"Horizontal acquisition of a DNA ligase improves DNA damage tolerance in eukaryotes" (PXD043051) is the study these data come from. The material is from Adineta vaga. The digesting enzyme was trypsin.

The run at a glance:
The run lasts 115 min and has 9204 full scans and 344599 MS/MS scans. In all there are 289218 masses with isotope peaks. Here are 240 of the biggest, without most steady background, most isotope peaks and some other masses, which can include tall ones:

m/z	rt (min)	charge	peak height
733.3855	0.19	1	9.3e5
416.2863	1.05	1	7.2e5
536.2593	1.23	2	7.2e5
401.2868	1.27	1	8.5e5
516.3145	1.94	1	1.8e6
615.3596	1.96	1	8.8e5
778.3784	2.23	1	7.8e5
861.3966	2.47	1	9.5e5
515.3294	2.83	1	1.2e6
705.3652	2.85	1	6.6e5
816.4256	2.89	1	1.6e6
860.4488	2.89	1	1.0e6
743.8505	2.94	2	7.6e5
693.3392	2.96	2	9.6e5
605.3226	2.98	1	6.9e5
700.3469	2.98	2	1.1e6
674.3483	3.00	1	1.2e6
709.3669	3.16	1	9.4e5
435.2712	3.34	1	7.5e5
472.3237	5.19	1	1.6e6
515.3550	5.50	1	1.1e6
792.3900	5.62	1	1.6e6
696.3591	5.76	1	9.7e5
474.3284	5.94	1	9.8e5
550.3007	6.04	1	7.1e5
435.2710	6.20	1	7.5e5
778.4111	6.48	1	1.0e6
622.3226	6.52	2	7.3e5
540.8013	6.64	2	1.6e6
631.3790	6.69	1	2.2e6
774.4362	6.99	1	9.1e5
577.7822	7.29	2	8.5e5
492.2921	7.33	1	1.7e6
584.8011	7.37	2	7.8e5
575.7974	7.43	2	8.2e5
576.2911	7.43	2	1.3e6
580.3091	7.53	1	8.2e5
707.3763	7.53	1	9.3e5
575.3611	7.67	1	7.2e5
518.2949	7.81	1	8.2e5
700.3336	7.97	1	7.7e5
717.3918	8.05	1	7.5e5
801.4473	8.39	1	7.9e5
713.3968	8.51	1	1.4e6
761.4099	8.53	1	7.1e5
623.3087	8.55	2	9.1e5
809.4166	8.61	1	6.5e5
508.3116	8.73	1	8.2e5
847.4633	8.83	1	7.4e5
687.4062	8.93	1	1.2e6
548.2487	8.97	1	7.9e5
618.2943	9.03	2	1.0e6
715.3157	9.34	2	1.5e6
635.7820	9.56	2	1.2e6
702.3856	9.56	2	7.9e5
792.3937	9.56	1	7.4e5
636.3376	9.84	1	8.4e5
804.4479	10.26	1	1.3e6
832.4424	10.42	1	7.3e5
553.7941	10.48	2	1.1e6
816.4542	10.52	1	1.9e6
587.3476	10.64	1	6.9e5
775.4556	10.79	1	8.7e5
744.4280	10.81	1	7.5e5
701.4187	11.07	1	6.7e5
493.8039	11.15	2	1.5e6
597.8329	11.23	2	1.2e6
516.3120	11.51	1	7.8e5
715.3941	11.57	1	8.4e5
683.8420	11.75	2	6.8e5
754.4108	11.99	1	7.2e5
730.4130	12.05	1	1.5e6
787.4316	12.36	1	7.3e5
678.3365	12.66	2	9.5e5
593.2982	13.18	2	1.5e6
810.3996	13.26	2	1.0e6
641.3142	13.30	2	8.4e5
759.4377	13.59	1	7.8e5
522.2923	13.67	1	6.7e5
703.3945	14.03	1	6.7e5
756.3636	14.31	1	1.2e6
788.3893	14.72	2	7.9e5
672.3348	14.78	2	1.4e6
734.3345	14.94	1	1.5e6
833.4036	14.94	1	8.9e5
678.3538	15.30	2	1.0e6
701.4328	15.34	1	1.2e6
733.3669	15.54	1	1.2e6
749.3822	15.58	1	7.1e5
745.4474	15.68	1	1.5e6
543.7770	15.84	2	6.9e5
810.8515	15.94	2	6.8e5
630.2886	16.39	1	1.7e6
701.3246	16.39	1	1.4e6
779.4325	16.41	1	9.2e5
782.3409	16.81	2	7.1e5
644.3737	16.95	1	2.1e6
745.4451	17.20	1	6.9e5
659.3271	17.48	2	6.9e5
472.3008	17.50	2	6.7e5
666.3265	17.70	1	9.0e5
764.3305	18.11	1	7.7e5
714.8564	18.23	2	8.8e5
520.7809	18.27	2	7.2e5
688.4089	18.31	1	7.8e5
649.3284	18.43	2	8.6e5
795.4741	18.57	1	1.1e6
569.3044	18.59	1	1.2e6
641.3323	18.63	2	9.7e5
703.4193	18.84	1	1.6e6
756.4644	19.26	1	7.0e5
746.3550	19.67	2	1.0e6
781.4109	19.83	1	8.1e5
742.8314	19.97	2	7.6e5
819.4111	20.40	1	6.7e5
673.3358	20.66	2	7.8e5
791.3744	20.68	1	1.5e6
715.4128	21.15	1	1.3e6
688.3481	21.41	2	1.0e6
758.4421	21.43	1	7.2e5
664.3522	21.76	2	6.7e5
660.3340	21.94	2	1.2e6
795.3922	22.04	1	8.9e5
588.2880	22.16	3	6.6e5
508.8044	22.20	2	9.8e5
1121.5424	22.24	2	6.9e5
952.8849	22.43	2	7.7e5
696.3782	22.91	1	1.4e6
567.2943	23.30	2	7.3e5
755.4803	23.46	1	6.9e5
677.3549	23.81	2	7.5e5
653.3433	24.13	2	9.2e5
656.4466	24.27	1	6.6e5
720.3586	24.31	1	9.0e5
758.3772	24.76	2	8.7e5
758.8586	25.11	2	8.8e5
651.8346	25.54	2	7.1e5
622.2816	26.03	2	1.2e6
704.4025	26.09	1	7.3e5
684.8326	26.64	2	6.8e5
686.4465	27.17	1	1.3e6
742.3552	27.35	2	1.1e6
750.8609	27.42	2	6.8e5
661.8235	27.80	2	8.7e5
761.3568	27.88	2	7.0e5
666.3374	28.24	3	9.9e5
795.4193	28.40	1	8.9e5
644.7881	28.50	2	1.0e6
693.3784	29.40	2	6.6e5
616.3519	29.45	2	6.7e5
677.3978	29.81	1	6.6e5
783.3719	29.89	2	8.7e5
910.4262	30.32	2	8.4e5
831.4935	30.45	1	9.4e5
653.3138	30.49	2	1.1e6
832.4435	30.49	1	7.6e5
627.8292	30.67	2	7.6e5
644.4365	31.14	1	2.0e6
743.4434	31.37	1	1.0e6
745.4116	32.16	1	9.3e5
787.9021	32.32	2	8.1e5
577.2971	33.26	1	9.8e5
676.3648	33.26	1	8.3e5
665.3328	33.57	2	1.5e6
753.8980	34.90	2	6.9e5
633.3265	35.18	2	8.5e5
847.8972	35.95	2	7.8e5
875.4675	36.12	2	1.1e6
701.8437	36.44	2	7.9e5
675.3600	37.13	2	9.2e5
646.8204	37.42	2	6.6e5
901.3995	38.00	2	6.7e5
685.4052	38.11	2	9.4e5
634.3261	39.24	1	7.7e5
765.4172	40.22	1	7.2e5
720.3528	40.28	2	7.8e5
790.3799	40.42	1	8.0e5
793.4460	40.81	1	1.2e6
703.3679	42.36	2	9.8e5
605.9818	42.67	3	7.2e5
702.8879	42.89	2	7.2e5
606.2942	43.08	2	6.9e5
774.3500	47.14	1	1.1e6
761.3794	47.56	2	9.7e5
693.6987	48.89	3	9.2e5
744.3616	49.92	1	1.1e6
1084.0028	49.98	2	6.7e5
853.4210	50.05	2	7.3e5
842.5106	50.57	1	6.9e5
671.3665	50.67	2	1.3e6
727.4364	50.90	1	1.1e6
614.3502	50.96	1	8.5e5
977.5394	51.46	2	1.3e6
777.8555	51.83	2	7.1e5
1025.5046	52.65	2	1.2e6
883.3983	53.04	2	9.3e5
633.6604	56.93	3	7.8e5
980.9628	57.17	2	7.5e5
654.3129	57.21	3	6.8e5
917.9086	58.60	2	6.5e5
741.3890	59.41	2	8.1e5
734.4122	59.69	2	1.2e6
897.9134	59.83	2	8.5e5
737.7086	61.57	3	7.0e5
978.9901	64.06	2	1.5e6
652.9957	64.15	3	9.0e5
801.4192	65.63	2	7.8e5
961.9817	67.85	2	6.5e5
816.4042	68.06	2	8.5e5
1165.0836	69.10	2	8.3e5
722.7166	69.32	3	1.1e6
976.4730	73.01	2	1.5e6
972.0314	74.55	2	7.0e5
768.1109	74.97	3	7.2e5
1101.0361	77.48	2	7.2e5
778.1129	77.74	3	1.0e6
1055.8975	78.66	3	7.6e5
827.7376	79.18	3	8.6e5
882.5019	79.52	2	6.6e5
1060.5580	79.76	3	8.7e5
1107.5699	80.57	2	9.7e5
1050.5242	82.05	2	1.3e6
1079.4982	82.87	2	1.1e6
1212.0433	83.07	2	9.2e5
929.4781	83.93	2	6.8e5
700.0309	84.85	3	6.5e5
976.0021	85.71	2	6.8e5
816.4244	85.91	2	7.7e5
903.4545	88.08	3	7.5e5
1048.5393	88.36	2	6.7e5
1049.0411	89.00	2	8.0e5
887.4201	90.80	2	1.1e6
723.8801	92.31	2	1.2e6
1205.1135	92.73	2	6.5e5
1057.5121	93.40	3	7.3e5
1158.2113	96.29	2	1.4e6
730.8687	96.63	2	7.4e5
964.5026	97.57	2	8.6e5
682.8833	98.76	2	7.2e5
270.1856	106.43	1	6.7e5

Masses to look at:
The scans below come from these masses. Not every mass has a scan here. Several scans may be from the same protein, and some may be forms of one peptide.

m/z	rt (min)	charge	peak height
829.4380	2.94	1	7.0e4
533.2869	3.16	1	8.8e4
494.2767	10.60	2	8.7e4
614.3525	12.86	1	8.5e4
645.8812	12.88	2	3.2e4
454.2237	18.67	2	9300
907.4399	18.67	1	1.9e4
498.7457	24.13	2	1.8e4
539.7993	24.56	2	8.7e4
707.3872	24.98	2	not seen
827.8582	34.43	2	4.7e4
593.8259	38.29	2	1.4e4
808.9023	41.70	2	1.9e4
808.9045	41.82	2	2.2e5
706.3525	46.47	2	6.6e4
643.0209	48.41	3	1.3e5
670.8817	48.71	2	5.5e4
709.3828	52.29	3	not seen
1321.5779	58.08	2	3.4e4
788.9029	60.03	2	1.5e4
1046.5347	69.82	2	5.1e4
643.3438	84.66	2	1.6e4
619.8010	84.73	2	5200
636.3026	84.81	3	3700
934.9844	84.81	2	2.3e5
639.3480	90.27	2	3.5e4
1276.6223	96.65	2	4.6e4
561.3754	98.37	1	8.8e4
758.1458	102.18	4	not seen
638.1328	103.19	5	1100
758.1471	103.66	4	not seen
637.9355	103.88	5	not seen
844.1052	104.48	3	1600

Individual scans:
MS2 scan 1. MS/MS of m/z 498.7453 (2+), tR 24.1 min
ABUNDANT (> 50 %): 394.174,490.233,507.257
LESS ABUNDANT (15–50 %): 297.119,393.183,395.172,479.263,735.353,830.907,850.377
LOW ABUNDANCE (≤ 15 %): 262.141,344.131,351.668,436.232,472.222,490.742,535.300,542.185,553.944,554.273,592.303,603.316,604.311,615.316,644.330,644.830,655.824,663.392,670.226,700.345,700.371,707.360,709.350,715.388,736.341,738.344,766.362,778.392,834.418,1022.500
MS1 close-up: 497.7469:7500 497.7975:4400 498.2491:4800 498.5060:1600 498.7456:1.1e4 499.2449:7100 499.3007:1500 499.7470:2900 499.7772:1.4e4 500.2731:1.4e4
Ion assignments:
262.141,y2 +DK
393.183,y3 +M
736.341,y7
604.311,b6
735.353,b7 +M
850.377,b8 +D
707.360,a7
490.233,p-NH3^2
Candidate: FLASNAMDK
Match confidence: 0.15
Alternatives: FIASNAMDK, probability 0.15; RTM[+15.9949]TQTDK, probability 0.05

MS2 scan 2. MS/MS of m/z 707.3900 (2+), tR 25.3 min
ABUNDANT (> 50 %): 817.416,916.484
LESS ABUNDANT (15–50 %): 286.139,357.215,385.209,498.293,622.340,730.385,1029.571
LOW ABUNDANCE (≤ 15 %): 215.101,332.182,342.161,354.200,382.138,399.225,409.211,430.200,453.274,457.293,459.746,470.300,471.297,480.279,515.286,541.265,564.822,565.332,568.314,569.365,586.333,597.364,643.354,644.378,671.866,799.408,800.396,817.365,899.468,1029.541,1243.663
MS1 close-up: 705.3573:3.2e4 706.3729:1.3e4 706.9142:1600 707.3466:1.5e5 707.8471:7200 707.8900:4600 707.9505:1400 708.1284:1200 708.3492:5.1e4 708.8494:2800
Ion assignments:
457.293,y4
586.333,y5 +E
643.354,y6 +G
730.385,y7 +S
817.416,y8 +S
409.211,y8^2
916.484,y9 +V
1029.571,y10 +L
515.286,y10^2
564.822,y11^2 +V
1243.663,y12 +D
622.340,y12^2
671.866,y13^2 +V
286.139,b3 +AVD
385.209,b4 +V
498.293,b5 +L
597.364,b6 +V
568.314,y5-H2O
799.408,y8-H2O
800.396,y8-NH3
899.468,y9-NH3
480.279,b5-H2O
357.215,a4
470.300,a5
569.365,a6
215.101,int. VD
Candidate: AVDVLVSSGEGKPR
Match confidence: 0.99

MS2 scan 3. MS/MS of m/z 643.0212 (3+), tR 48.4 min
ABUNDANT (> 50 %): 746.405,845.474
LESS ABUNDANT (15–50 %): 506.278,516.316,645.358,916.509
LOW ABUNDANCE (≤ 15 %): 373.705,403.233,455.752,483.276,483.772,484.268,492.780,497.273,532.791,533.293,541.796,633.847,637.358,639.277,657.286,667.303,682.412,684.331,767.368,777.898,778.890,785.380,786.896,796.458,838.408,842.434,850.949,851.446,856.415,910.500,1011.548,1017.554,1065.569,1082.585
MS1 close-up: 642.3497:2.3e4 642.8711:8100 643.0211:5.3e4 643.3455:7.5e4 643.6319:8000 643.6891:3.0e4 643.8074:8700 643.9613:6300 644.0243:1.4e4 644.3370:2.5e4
Ion assignments:
516.316,y4
645.358,y5 +E
746.405,y6 +T
373.705,y6^2
845.474,y7 +V
916.509,y8 +A
1017.554,y9 +T
786.896,y14^2
682.412,b6
796.458,b7 +N
910.500,b8 +N
455.752,b8^2
1011.548,b9 +T
506.278,b9^2
1082.585,b10 +A
541.796,b10^2
777.898,y14-H2O^2
497.273,b9-H2O^2
532.791,b10-H2O^2
657.286,int. PTENNT
533.293,b10-H2O^2 iso1
Candidate: LVK[+14.0157]PTENNTAVTEVID[+14.0157]R
Match confidence: 0.45
Alternatives: LVKPTE[+14.0157]NNTAVTEVID[+14.0157]R, probability 0.25; LVK[+14.0157]PTENNTAVTE[+14.0157]VIDR, probability 0.05
Localization is not certain.

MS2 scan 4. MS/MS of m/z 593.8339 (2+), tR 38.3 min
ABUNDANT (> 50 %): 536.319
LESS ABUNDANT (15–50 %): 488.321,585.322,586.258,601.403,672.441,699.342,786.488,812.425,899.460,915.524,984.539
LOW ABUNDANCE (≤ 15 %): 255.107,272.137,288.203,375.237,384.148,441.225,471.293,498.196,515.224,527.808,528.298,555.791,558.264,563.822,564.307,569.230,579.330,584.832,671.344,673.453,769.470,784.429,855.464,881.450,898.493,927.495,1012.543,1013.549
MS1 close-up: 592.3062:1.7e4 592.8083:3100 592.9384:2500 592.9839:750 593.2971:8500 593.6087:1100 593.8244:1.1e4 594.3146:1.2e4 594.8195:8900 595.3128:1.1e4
Ion assignments:
288.203,y2 +LR
375.237,y3 +S
488.321,y4 +I
601.403,y5 +L
672.441,y6 +A
786.488,y7 +N
915.524,y8 +E
536.319,y9^2 +R
272.137,b2 +DR
515.224,b4 +EN
586.258,b5 +A
699.342,b6 +L
812.425,b7 +I
899.460,b8 +S
1012.543,b9 +L
471.293,y4-NH3
898.493,y8-NH3
527.808,y9-NH3^2
255.107,b2-NH3
384.148,b3-NH3
498.196,b4-NH3
569.230,b5-NH3
881.450,b8-H2O
441.225,b8-H2O^2
558.264,a5
671.344,a6
784.429,a7
584.832,p-H2O^2
585.322,p-NH3^2
Candidate: DRENALISLR
Match confidence: 0.99

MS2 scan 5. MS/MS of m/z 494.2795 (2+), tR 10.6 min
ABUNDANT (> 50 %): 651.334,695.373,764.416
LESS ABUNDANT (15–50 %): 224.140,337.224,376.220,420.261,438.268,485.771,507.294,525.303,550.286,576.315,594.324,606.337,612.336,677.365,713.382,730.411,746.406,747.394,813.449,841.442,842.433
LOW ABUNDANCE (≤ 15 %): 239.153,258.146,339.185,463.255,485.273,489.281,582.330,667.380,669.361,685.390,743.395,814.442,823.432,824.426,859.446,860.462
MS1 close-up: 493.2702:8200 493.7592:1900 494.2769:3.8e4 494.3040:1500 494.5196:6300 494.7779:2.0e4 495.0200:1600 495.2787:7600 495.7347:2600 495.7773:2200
Ion assignments: none made
Candidate: none found

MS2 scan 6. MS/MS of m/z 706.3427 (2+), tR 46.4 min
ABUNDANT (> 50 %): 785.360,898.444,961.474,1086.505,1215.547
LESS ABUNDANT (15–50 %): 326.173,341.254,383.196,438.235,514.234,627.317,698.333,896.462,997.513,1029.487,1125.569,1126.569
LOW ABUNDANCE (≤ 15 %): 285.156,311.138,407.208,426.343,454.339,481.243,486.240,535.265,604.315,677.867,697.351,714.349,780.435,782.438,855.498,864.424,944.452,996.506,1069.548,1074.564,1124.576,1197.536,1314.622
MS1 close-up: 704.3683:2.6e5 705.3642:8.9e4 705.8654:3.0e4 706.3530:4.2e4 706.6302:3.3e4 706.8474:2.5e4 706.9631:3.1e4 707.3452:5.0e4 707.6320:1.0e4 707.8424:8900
Ion assignments:
407.208,y3 +MTR
535.265,y4 +Q
698.333,y5 +Y
785.360,y6 +S
898.444,y7 +I
1029.487,y8 +M
1086.505,y9 +G
1215.547,y10 +E
1314.622,y11 +V
326.173,b3 +PVE
383.196,b4 +G
514.234,b5 +M
627.317,b6 +I
714.349,b7 +S
1197.536,y10-H2O
486.240,a5
Candidate: PVEGMISYQMTR
Match confidence: 0.99

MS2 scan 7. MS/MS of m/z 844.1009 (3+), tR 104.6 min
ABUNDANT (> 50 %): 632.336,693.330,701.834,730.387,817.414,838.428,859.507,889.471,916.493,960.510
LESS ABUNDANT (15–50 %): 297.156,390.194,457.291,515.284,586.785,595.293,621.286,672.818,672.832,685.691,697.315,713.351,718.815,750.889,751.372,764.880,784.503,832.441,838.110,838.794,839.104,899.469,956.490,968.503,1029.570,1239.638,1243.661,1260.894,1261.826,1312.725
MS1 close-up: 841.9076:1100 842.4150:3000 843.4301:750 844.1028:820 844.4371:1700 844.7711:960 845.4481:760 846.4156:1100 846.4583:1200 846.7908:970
Relative to scan 2, this peptide measures about 1116.52 Da heavier. The peaks in common include that scan's y4, y7, y8, y9, y10, y10^2 and y12.
Ion assignments:
457.291,y4
730.387,y7 +SGE
817.414,y8 +S
916.493,y9 +V
1029.570,y10 +L
515.284,y10^2
1243.661,y12 +DV
701.834,b12^2
751.372,b13^2 +V
713.351,y7-NH3
899.469,y9-NH3
693.330,b12-NH3^2
838.110,p-H2O^3
838.428,p-NH3^3
Candidate: QEFALHEVYAVDVLVSSGEGKPR
Match confidence: 0.90

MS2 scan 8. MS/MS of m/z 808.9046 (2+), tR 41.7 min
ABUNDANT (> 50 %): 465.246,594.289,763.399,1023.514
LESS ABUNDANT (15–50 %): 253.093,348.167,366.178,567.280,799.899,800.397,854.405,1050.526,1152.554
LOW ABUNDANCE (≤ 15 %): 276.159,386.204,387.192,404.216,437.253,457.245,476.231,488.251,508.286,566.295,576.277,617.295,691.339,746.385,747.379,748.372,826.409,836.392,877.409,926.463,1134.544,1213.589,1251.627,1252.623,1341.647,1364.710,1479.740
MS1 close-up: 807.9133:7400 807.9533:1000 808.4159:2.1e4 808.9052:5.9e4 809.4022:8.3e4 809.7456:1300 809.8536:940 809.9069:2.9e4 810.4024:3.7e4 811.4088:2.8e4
Ion assignments:
276.159,y2 +EK
404.216,y3 +Q
567.280,y4 +Y
763.399,y6 +PV
926.463,y7 +Y
1023.514,y8 +P
1152.554,y9 +E
1251.627,y10 +V
1364.710,y11 +L
1479.740,y12 +D
253.093,b2 +HD
366.178,b3 +L
465.246,b4 +V
594.289,b5 +E
691.339,b6 +P
854.405,b7 +Y
476.231,b8^2 +P
1050.526,b9 +V
1213.589,b10 +Y
1341.647,b11 +Q
386.204,y3-H2O
387.192,y3-NH3
1134.544,y9-H2O
348.167,b3-H2O
576.277,b5-H2O
836.392,b7-H2O
437.253,a4
566.295,a5
826.409,a7
799.899,p-H2O^2
457.245,int. PYPV
488.251,int. PVYQ
617.295,int. PVYQE
748.372,int. PYPVYQ
800.397,p-H2O^2 iso1
1252.623,y10 iso1
Candidate: HDLVEPYPVYQEK
Match confidence: 0.99

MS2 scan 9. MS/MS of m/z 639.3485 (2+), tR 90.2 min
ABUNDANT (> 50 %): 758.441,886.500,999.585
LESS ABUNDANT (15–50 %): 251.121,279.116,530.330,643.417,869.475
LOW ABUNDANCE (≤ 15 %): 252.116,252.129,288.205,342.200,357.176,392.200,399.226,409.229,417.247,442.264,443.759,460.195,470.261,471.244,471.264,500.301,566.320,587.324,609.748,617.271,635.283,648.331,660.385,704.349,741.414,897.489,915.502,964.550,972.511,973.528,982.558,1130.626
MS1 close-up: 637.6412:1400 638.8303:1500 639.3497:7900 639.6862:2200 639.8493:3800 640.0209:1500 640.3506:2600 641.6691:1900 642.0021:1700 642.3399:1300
Ion assignments:
288.205,y2 +LR
417.247,y3 +E
530.330,y4 +L
643.417,y5 +L
758.441,y6 +D
886.500,y7 +Q
443.759,y7^2
999.585,y8 +I
500.301,y8^2
1130.626,y9 +M
279.116,b2 +FM
392.200,b3 +I
635.283,b5 +QD
741.414,y6-NH3
869.475,y7-NH3
982.558,y8-NH3
617.271,b5-H2O
251.121,a2
342.200,int. DLL
357.176,int. IQD
470.261,int. IQDL
471.244,int. DLLE
Candidate: FMIQDLLELR
Match confidence: 0.99

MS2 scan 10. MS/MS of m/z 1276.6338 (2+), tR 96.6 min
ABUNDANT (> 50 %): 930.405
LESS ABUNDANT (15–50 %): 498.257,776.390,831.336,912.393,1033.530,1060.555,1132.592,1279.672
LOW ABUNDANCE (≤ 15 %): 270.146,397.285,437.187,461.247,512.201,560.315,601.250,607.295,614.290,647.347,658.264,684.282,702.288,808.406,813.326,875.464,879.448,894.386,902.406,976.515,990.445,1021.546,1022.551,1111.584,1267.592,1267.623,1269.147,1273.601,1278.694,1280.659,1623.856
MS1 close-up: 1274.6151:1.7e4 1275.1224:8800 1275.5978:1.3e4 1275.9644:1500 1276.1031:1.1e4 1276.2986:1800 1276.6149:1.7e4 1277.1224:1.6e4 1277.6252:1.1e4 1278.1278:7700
Ion assignments: none made
Candidate: no confident match

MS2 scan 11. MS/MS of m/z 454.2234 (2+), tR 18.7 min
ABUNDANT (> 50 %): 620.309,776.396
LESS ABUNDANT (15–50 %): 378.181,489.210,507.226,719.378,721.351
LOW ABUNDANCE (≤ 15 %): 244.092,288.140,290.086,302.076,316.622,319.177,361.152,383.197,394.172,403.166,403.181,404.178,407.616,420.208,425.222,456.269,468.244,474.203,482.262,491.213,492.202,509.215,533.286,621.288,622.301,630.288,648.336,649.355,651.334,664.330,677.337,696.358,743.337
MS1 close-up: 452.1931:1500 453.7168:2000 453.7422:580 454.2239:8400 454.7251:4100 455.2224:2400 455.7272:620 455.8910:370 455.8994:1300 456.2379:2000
Ion assignments:
378.181,y3 +C[+57.0215]AK
507.226,y4 +E
620.309,y5 +I
719.378,y6 +V
776.396,y7 +G
288.140,b3 +MGV
361.152,y3-NH3
489.210,y4-H2O
403.166,int. IEC[+57.0215]
474.203,int. IEC[+57.0215]A
Candidate: MGVIEC[+57.0215]AK
Match confidence: 0.95

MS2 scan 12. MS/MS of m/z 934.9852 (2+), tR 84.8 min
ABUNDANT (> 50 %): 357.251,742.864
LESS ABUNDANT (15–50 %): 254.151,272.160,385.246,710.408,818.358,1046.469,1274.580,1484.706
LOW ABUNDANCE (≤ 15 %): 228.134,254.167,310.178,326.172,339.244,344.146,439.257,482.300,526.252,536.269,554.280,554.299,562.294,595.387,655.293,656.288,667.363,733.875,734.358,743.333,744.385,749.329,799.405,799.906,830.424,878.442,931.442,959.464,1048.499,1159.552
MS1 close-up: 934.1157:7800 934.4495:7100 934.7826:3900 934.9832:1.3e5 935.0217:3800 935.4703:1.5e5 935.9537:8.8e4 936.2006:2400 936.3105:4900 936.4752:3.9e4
Ion assignments:
310.178,y2 +YK
526.252,y4 +SE
655.293,y5 +E
818.358,y6 +Y
931.442,y7 +L
1046.469,y8 +D
1159.552,y9 +L
1274.580,y10 +D
1484.706,y12 +PI
742.864,y12^2
799.405,y13^2 +L
878.442,y15^2 +TG
272.160,b3 +ITG
385.246,b4 +L
482.300,b5 +P
595.387,b6 +I
710.408,b7 +D
734.358,y12-NH3^2
254.151,b3-H2O
357.251,a4
326.172,int. PID
344.146,int. DLD
439.257,int. LPID
554.280,int. PIDLD
667.363,int. PIDLDL
Candidate: ITGLPIDLDLYESEYK
Match confidence: 0.99

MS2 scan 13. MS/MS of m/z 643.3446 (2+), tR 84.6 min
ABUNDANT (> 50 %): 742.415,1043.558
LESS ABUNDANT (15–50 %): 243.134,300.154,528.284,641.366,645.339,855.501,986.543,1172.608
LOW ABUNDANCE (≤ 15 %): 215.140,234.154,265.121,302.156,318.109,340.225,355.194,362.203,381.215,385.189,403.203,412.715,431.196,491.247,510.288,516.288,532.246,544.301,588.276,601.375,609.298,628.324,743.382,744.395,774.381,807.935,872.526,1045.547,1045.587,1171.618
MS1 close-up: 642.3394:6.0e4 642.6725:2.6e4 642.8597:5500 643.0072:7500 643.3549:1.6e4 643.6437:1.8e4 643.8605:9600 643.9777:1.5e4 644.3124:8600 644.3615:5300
Ion assignments:
381.215,y3 +FSK
528.284,y4 +F
641.366,y5 +I
742.415,y6 +T
855.501,y7 +I
986.543,y8 +M
1043.558,y9 +G
1172.608,y10 +E
243.134,b2 +LE
300.154,b3 +G
431.196,b4 +M
645.339,b6 +IT
215.140,a2
403.203,a4
302.156,int. GMI
Candidate: LEGMITIFFSK
Match confidence: 0.99

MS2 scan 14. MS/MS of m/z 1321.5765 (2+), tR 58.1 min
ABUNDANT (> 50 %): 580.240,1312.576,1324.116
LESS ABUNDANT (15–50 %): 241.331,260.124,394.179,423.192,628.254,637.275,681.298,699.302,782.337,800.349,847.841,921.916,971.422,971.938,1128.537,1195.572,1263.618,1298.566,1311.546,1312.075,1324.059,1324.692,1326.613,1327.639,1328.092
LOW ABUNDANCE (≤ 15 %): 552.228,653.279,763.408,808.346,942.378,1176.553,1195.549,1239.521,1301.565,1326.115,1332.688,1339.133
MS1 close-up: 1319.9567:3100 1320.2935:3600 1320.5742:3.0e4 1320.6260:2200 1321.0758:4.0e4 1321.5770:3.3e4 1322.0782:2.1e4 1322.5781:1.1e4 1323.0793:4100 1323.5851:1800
Ion assignments: none made
Candidate: unassigned

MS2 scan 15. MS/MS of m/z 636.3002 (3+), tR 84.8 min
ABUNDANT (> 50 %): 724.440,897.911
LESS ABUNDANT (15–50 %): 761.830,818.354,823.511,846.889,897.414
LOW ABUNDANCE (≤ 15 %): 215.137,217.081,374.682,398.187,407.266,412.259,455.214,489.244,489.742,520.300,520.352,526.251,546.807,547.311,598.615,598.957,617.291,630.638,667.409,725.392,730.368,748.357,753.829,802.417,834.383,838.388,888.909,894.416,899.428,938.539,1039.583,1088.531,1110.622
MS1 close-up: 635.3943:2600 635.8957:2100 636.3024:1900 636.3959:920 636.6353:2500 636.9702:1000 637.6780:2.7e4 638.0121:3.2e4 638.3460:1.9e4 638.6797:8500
Ion assignments:
526.251,y4
818.354,y6 +YE
761.830,y12^2
846.889,y14^2 +GL
897.414,y15^2 +T
215.137,b2 +IT
748.357,b7
838.388,y14-NH3^2
888.909,y15-NH3^2
630.638,p-NH3^3
Candidate: ITGLPIDLDLYESEYK and a calcium ion in place of two protons (+37.947 Da), position not fixed by the fragments
Match confidence: 0.40

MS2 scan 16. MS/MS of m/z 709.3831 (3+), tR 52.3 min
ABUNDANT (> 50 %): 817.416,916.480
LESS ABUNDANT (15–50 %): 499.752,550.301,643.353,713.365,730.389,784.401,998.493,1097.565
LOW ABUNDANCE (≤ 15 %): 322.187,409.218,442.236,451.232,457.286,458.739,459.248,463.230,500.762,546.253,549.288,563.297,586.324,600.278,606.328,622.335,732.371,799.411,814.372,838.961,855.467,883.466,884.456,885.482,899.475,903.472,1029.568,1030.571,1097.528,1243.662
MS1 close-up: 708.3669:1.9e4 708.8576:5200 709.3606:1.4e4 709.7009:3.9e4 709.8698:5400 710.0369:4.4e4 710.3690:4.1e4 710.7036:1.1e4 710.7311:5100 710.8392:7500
Relative to scan 7, the neutral mass is about 404.15 Da lighter. The peaks in common include scan 7's y4, y7, y8, y9, y10 and y12. Shifted by that mass, divided by the ion's charge: that scan's b12^2 to 499.752 (b9^2 here), b13^2 to 549.288 (b10^2 here).
Ion assignments:
457.286,y4
586.324,y5 +E
643.353,y6 +G
730.389,y7 +S
817.416,y8 +S
409.218,y8^2
916.480,y9 +V
458.739,y9^2
1029.568,y10 +L
1243.662,y12 +DV
622.335,y12^2
322.187,b3 +ALH
451.232,b4 +E
550.301,b5 +V
713.365,b6 +Y
784.401,b7 +A
883.466,b8 +V
442.236,b8^2
998.493,b9 +D
499.752,b9^2
1097.565,b10 +V
549.288,b10^2
799.411,y8-H2O
899.475,y9-NH3
855.467,a8
1030.571,y10 iso1
Candidate: ALHEVYAVDVLVSSGEGKPR
Match confidence: 0.99

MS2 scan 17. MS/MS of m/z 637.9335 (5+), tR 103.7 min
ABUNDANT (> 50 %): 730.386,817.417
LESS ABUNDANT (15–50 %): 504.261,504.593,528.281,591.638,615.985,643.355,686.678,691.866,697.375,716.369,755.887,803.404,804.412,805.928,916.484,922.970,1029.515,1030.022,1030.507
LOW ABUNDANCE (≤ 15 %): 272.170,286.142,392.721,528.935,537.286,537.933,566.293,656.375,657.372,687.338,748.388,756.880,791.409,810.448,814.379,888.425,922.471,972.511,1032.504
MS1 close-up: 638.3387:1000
Relative to scan 7, this peptide measures about 655.35 Da heavier. Shared peaks include that scan's y7, y8 and y9. Moved by the same mass, divided by the ion's charge: scan 7's b12^2 to 1029.515 (b17^2 here).
Ion assignments:
272.170,y2 +PR
643.355,y6
730.386,y7 +S
817.417,y8 +S
916.484,y9 +V
528.281,b4
656.375,b5 +K
392.721,b6^2 +Q
566.293,b9^2 +EFA
755.887,b12^2 +LHE
504.261,b12^3
537.286,b13^3 +V
591.638,b14^3 +Y
922.471,b15^2 +A
1029.515,b17^2 +VD
686.678,b17^3
286.142,int. AVD
504.593,b12^3 iso1
922.970,b15^2 iso1
1030.022,b17^2 iso1
Candidate: REIEKQEFALHEVYAVDVLVSSGEGKPR
Match confidence: 0.90

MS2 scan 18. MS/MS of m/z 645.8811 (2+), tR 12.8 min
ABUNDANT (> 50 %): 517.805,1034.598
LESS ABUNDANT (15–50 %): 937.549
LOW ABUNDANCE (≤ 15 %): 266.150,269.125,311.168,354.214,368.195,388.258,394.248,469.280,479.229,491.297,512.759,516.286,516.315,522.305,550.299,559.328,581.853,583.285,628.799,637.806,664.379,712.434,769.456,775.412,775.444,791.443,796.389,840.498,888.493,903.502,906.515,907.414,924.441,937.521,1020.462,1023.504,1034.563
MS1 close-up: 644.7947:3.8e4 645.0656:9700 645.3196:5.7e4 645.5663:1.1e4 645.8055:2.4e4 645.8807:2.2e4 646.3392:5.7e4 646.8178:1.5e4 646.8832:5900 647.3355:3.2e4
Ion assignments:
388.258,y3 +QIK
516.315,y4 +Q
712.434,y6 +PV
769.456,y7 +G
840.498,y8 +A
937.549,y9 +P
469.280,y9^2
1034.598,y10 +P
517.805,y10^2
581.853,y11^2 +K
354.214,b4
522.305,b6 +PA
775.444,b9 +GPV
903.502,b10 +Q
516.286,b11^2 +Q
266.150,int. PPA
394.248,int. KPPA
550.299,int. PAGPVQ
Candidate: AGKPPAGPVQQIK
Match confidence: 0.99
Another precursor seems to contribute: GPNVQSFDGDKK, charge 2, m/z 646.32; its peaks: b3 269.125, b4 368.195, b6 583.285, y7 796.389, y8 924.441

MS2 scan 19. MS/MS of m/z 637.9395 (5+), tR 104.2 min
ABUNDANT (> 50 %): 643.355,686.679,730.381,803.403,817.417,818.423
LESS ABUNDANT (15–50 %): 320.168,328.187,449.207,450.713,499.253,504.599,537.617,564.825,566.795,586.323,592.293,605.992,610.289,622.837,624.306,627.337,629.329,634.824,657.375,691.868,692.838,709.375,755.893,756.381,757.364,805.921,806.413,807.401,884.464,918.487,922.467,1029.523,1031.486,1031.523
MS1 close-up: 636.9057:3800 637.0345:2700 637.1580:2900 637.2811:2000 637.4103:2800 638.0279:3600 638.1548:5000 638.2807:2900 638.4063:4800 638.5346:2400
The same precursor as scan 17. Shared peaks include scan 17's b12^2, b15^2, b17^2, b17^3, y6, y7 and y8.
Ion assignments:
586.323,y5
643.355,y6 +G
730.381,y7 +S
817.417,y8 +S
564.825,y11^2 +VLV
709.375,y20^3
622.837,b10^2
755.893,b12^2 +HE
922.467,b15^2 +VYA
1029.523,b17^2 +VD
686.679,b17^3
328.187,int. DVL
449.207,int. YAVD
Candidate: REIEKQEFALHEVYAVDVLVSSGEGKPR
Match confidence: 0.90

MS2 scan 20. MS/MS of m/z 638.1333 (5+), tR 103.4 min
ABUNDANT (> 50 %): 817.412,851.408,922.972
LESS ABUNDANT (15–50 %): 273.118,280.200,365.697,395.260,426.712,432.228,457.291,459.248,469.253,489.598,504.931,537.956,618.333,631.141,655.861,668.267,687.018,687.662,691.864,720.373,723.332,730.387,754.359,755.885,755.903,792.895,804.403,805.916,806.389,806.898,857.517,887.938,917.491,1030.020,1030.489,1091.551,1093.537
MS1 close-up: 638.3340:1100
Against scan 19, the neutral mass is about 0.97 Da heavier. The peaks in common include scan 19's y7 and y8. Moved by the same mass, divided by the ion's charge: scan 19's b15^2 to 922.972, b17^2 to 1030.020, b17^3 to 687.018.
Ion assignments:
457.291,y4
730.387,y7 +SGE
365.697,y7^2
817.412,y8 +S
691.864,b11^2
805.916,b13^2 +EV
922.972,b15^2 +YA
1030.020,b17^2 +VD
687.018,b17^3
Candidate: REIEKQ[+0.9840]EFALHEVYAVDVLVSSGEGKPR
Match confidence: 0.75

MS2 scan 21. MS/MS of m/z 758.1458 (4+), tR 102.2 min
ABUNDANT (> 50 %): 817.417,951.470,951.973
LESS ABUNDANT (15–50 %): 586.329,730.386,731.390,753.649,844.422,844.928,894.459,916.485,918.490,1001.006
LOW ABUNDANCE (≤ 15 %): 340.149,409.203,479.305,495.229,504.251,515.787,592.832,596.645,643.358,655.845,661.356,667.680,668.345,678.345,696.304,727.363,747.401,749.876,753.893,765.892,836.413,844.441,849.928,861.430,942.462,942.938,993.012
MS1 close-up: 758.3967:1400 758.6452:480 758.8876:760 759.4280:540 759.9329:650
Against scan 17, this peptide measures about 156.08 Da lighter. The peaks in common include scan 17's y6, y7, y8 and y9. Moved by the same mass, divided by the ion's charge: that scan's b15^2 to 844.422 (b14^2 here), b17^2 to 951.470 (b16^2 here).
Ion assignments:
586.329,y5
643.358,y6 +G
730.386,y7 +S
817.417,y8 +S
916.485,y9 +V
727.363,b12^2
844.422,b14^2 +YA
951.470,b16^2 +VD
1001.006,b17^2 +V
667.680,b17^3
894.459,y17-NH3^2
942.462,b16-H2O^2
753.649,p-H2O^4
753.893,p-NH3^4
844.928,b14^2 iso1
951.973,b16^2 iso1
Candidate: EIEKQEFALHEVYAVDVLVSSGEGKPR
Match confidence: 0.90

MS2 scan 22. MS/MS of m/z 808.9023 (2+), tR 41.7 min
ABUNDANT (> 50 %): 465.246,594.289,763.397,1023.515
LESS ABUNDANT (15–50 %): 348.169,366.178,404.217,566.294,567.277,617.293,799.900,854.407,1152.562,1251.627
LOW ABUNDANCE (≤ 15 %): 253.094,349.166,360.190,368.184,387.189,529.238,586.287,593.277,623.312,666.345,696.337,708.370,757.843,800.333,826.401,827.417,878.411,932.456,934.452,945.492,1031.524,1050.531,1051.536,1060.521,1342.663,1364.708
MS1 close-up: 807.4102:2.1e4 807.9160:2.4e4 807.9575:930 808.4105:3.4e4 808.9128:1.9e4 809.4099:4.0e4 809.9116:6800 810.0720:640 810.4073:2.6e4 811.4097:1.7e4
Same precursor as scan 8 and at about the same time. The peaks in common include scan 8's b9, y3, y4, y6, y8, y9, y10 and y11.
Ion assignments:
404.217,y3 +QEK
567.277,y4 +Y
666.345,y5 +V
763.397,y6 +P
1023.515,y8 +PY
1152.562,y9 +E
1251.627,y10 +V
1364.708,y11 +L
253.094,b2 +HD
366.178,b3 +L
465.246,b4 +V
594.289,b5 +E
854.407,b7 +PY
1050.531,b9 +PV
387.189,y3-NH3
348.169,b3-H2O
566.294,a5
799.900,p-H2O^2
360.190,int. YPV
617.293,int. PVYQE
Candidate: HDLVEPYPVYQEK
Match confidence: 0.99

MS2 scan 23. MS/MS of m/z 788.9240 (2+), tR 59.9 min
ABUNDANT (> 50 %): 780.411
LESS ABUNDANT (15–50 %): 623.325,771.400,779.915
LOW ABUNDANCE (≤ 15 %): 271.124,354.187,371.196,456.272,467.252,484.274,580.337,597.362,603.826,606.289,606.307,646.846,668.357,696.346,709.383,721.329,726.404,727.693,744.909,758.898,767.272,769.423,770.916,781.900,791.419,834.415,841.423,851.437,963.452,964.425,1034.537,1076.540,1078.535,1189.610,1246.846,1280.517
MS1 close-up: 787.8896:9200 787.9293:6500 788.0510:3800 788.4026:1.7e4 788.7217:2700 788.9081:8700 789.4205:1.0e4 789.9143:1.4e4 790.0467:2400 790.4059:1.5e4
Ion assignments:
623.325,y4
851.437,y6 +ID
603.826,y9^2 +LLE
668.357,y10^2 +E
371.196,b3 +QLE
484.274,b4 +L
597.362,b5 +L
726.404,b6 +E
606.307,y4-NH3
721.329,y5-NH3
834.415,y6-NH3
963.452,y7-NH3
1076.540,y8-NH3
1189.610,y9-NH3
467.252,b4-NH3
580.337,b5-NH3
709.383,b6-NH3
779.915,p-H2O^2
780.411,p-NH3^2
Candidate: QLELLEIDRYER
Match confidence: 0.99

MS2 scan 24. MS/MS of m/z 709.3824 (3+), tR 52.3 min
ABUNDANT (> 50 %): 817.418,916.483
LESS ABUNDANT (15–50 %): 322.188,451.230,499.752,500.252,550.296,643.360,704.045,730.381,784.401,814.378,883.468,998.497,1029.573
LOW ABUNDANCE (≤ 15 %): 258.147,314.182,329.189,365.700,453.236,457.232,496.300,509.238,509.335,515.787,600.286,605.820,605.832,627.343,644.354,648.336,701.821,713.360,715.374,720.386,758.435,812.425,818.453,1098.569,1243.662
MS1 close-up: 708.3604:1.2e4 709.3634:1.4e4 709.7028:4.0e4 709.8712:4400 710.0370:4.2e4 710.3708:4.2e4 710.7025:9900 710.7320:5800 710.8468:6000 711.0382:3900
Same precursor as scan 16 and at about the same time. Shared peaks include that scan's b9, b9^2, y6, y7, y8, y9, y10 and y12.
Ion assignments:
643.360,y6
730.381,y7 +S
365.700,y7^2
817.418,y8 +S
916.483,y9 +V
1029.573,y10 +L
1243.662,y12 +DV
322.188,b3 +ALH
451.230,b4 +E
550.296,b5 +V
713.360,b6 +Y
784.401,b7 +A
883.468,b8 +V
998.497,b9 +D
499.752,b9^2
605.832,b11^2 +VL
Candidate: ALHEVYAVDVLVSSGEGKPR
Match confidence: 0.99

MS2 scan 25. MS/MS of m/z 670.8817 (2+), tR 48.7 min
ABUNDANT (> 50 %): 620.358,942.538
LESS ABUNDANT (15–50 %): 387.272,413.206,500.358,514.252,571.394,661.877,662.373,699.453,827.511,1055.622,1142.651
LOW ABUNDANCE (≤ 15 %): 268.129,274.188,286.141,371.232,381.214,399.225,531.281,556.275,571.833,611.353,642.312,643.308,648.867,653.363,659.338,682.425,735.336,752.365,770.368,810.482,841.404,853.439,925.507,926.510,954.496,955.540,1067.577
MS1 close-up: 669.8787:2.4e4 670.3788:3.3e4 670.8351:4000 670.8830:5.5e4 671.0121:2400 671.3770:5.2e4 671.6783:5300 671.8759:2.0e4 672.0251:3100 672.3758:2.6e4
Ion assignments:
274.188,y2 +VR
387.272,y3 +I
500.358,y4 +I
571.394,y5 +A
699.453,y6 +Q
827.511,y7 +Q
942.538,y8 +D
1055.622,y9 +L
1142.651,y10 +S
571.833,y10^2
620.358,y11^2 +P
286.141,b3 +TPS
399.225,b4 +L
514.252,b5 +D
642.312,b6 +Q
770.368,b7 +Q
841.404,b8 +A
954.496,b9 +I
1067.577,b10 +I
682.425,y6-NH3
810.482,y7-NH3
925.507,y8-NH3
611.353,y11-H2O^2
268.129,b3-H2O
381.214,b4-H2O
752.365,b7-H2O
371.232,a4
661.877,p-H2O^2
662.373,p-NH3^2
413.206,int. PSLD
Candidate: TPSLDQQAIIVR
Match confidence: 0.99

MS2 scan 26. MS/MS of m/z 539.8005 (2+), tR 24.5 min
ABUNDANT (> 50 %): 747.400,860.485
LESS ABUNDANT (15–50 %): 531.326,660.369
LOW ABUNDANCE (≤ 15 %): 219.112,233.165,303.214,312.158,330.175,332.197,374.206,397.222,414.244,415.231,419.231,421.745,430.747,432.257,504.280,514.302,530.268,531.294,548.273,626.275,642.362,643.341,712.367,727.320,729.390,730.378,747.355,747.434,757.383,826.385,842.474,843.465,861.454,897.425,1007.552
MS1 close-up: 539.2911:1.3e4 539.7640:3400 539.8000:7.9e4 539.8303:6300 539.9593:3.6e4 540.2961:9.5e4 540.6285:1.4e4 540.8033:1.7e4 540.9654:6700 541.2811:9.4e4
Ion assignments:
303.214,y2 +KR
432.257,y3 +E
531.326,y4 +V
660.369,y5 +E
747.400,y6 +S
374.206,y6^2
860.485,y7 +L
430.747,y7^2
1007.552,y8 +F
504.280,y8^2
219.112,b2 +AF
332.197,b3 +L
419.231,b4 +S
548.273,b5 +E
414.244,y3-H2O
415.231,y3-NH3
514.302,y4-NH3
642.362,y5-H2O
643.341,y5-NH3
729.390,y6-H2O
730.378,y6-NH3
842.474,y7-H2O
843.465,y7-NH3
421.745,y7-H2O^2
Candidate: AFLSEVEKR
Match confidence: 0.99

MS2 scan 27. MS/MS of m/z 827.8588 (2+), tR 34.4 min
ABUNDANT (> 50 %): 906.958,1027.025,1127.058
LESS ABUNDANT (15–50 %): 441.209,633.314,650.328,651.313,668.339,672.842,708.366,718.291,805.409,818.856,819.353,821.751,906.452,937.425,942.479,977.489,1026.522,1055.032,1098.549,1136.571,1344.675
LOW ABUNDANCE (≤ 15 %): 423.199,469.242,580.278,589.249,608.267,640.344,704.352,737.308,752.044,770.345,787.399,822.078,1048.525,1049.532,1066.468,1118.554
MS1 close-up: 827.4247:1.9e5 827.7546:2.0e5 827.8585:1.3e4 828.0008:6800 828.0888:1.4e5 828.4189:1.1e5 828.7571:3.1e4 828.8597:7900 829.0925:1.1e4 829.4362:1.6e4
Ion assignments:
608.267,y4
737.308,y5 +E
937.425,y7 +SL
1066.468,y8 +E
770.345,y12^2
589.249,b5
718.291,b6 +E
818.856,p-H2O^2
819.353,p-NH3^2
Candidate: DKTDEESLEC[+57.0215]LC[+57.0215]R
Match confidence: 0.90

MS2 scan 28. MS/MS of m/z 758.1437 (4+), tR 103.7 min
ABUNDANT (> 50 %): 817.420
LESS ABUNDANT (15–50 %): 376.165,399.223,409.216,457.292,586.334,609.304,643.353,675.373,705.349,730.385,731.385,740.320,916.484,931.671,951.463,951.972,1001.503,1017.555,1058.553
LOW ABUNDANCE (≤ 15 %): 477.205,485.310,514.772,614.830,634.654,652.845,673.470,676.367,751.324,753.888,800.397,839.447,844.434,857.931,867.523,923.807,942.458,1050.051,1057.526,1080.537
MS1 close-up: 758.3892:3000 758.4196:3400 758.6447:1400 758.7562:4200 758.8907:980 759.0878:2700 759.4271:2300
Same precursor as scan 21. Recurring here: scan 21's b14^2, b16^2, y5, y6, y7, y8 and y9.
Ion assignments:
457.292,y4
586.334,y5 +E
643.353,y6 +G
730.385,y7 +S
817.420,y8 +S
409.216,y8^2
916.484,y9 +V
844.434,b14^2
951.463,b16^2 +VD
634.654,b16^3
1057.526,b18^2 +VL
800.397,y8-NH3
942.458,b16-H2O^2
753.888,p-NH3^4
951.972,b16^2 iso1
Candidate: EIEKQEFALHEVYAVDVLVSSGEGKPR
Match confidence: 0.90

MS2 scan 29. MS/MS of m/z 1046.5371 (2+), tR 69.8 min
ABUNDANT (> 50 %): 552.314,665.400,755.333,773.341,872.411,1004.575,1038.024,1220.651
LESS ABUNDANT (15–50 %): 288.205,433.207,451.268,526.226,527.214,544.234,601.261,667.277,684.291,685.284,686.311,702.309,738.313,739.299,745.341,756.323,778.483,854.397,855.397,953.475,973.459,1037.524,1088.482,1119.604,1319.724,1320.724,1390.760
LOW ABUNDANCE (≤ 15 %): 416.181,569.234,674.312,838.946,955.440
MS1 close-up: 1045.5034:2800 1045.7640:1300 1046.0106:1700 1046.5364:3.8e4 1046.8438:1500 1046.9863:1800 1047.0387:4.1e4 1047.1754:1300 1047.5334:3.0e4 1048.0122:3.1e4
Ion assignments:
288.205,y2 +IR
451.268,y3 +Y
1390.760,y12
838.946,y15^2 +QGT
953.475,y17^2 +ND
416.181,b4
544.234,b5 +Q
601.261,b6 +G
702.309,b7 +T
526.226,b5-H2O
527.214,b5-NH3
684.291,b7-H2O
685.284,b7-NH3
674.312,a7
1037.524,p-H2O^2
1038.024,p-NH3^2
Candidate: SVNDQGTTVTDPEIIAYIR
Match confidence: 0.90

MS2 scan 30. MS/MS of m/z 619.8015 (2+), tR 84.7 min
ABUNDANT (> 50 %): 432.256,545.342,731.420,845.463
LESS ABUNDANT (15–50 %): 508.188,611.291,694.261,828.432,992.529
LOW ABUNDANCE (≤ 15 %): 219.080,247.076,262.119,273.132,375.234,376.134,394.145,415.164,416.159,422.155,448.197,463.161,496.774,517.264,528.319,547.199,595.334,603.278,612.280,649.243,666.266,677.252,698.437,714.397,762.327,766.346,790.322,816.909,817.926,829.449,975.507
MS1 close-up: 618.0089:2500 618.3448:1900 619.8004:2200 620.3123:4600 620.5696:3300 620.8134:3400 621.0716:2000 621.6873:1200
Ion assignments:
375.234,y3 +SIR
432.256,y4 +G
545.342,y5 +I
731.420,y6 +W
845.463,y7 +N
992.529,y8 +F
496.774,y8^2
247.076,b2 +DM
394.145,b3 +F
508.188,b4 +N
694.261,b5 +W
528.319,y5-NH3
714.397,y6-NH3
828.432,y7-NH3
975.507,y8-NH3
376.134,b3-H2O
677.252,b5-NH3
790.322,b6-NH3
219.080,a2
666.266,a5
611.291,p-NH3^2
262.119,int. FN
448.197,int. FNW
Candidate: DMFNWIGSIR
Match confidence: 0.99

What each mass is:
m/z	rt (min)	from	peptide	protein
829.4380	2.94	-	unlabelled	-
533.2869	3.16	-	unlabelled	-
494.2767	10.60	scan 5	unlabelled	-
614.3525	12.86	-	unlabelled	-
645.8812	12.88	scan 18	AGKPPAGPVQQIK	Uncharacterized protein (A0A818LPD7)
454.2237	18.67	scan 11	MGVIEC[+57.0215]AK	Peptidase M24 domain-containing protein (A0A816G6S3)
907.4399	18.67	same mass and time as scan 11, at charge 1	MGVIEC[+57.0215]AK	Peptidase M24 domain-containing protein (A0A816G6S3)
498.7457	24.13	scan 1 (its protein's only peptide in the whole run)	FLASNAMDK (only a guess)	Nuclear receptor domain-containing protein (A0A815R587), if the peptide is right (rests on one peptide)
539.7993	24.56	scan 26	AFLSEVEKR	Peptidase M24 domain-containing protein (A0A816G6S3)
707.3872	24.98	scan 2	AVDVLVSSGEGKPR	Peptidase M24 domain-containing protein (A0A816G6S3)
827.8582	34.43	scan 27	DKTDEESLEC[+57.0215]LC[+57.0215]R	Uncharacterized protein (A0A818LPD7)
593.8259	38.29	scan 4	DRENALISLR	Uncharacterized protein (A0A818LPD7)
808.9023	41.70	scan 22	HDLVEPYPVYQEK	Peptidase M24 domain-containing protein (A0A816G6S3)
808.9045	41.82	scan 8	HDLVEPYPVYQEK	Peptidase M24 domain-containing protein (A0A816G6S3)
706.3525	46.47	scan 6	PVEGMISYQMTR	Peptidase M24 domain-containing protein (A0A816G6S3)
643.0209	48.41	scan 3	LVK[+14.0157]PTENNTAVTEVID[+14.0157]R (only a guess)	Peptidase M24 domain-containing protein (A0A816G6S3), if the peptide is right
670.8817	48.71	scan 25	TPSLDQQAIIVR	Uncharacterized protein (A0A818LPD7)
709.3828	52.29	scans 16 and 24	ALHEVYAVDVLVSSGEGKPR	Peptidase M24 domain-containing protein (A0A816G6S3)
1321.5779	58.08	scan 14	unlabelled	-
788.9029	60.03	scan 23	QLELLEIDRYER	Uncharacterized protein (A0A818LPD7)
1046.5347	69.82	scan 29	SVNDQGTTVTDPEIIAYIR	Uncharacterized protein (A0A818LPD7)
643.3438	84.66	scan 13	LEGMITIFFSK	Uncharacterized protein (A0A818LPD7)
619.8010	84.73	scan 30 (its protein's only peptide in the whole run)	DMFNWIGSIR	E2 ubiquitin-conjugating enzyme (A0A814Z4Q5) (rests on one peptide)
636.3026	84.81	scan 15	ITGLPIDLDLYESEYK + a calcium ion in place of two protons (+37.947 Da) (site open) (only a guess)	Peptidase M24 domain-containing protein (A0A816G6S3), if the peptide is right
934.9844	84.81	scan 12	ITGLPIDLDLYESEYK	Peptidase M24 domain-containing protein (A0A816G6S3)
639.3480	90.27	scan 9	FMIQDLLELR	Uncharacterized protein (A0A818LPD7)
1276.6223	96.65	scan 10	unlabelled	-
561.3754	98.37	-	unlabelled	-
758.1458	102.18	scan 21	EIEKQEFALHEVYAVDVLVSSGEGKPR	Peptidase M24 domain-containing protein (A0A816G6S3)
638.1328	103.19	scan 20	REIEKQ[+0.9840]EFALHEVYAVDVLVSSGEGKPR (uncertain)	Peptidase M24 domain-containing protein (A0A816G6S3), if the peptide is right
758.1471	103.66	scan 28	EIEKQEFALHEVYAVDVLVSSGEGKPR	Peptidase M24 domain-containing protein (A0A816G6S3)
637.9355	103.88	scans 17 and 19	REIEKQEFALHEVYAVDVLVSSGEGKPR	Peptidase M24 domain-containing protein (A0A816G6S3)
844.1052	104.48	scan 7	QEFALHEVYAVDVLVSSGEGKPR	Peptidase M24 domain-containing protein (A0A816G6S3)

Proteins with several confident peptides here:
- Scans 2, 6, 7, 8, 11, 12, 16, 17, 19, 21, 22, 24, 26 and 28: 10 peptides of Peptidase M24 domain-containing protein (XAT740_LOCUS58698, A0A816G6S3, Adineta ricciae). These scans cover residues 196-207, 226-253, 278-286, 305-325 and 347-362 of its 430 residues. Scans 3, 15 and 20 may belong here too.
- Scans 4, 9, 13, 18, 23, 25, 27 and 29: 8 peptides of Uncharacterized protein (IZO911_LOCUS13451, A0A818LPD7, Adineta steineri). These scans cover residues 632-654, 778-790, 839-848, 986-998, 1028-1037, 1155-1166 and 1338-1356 of its 1495 residues.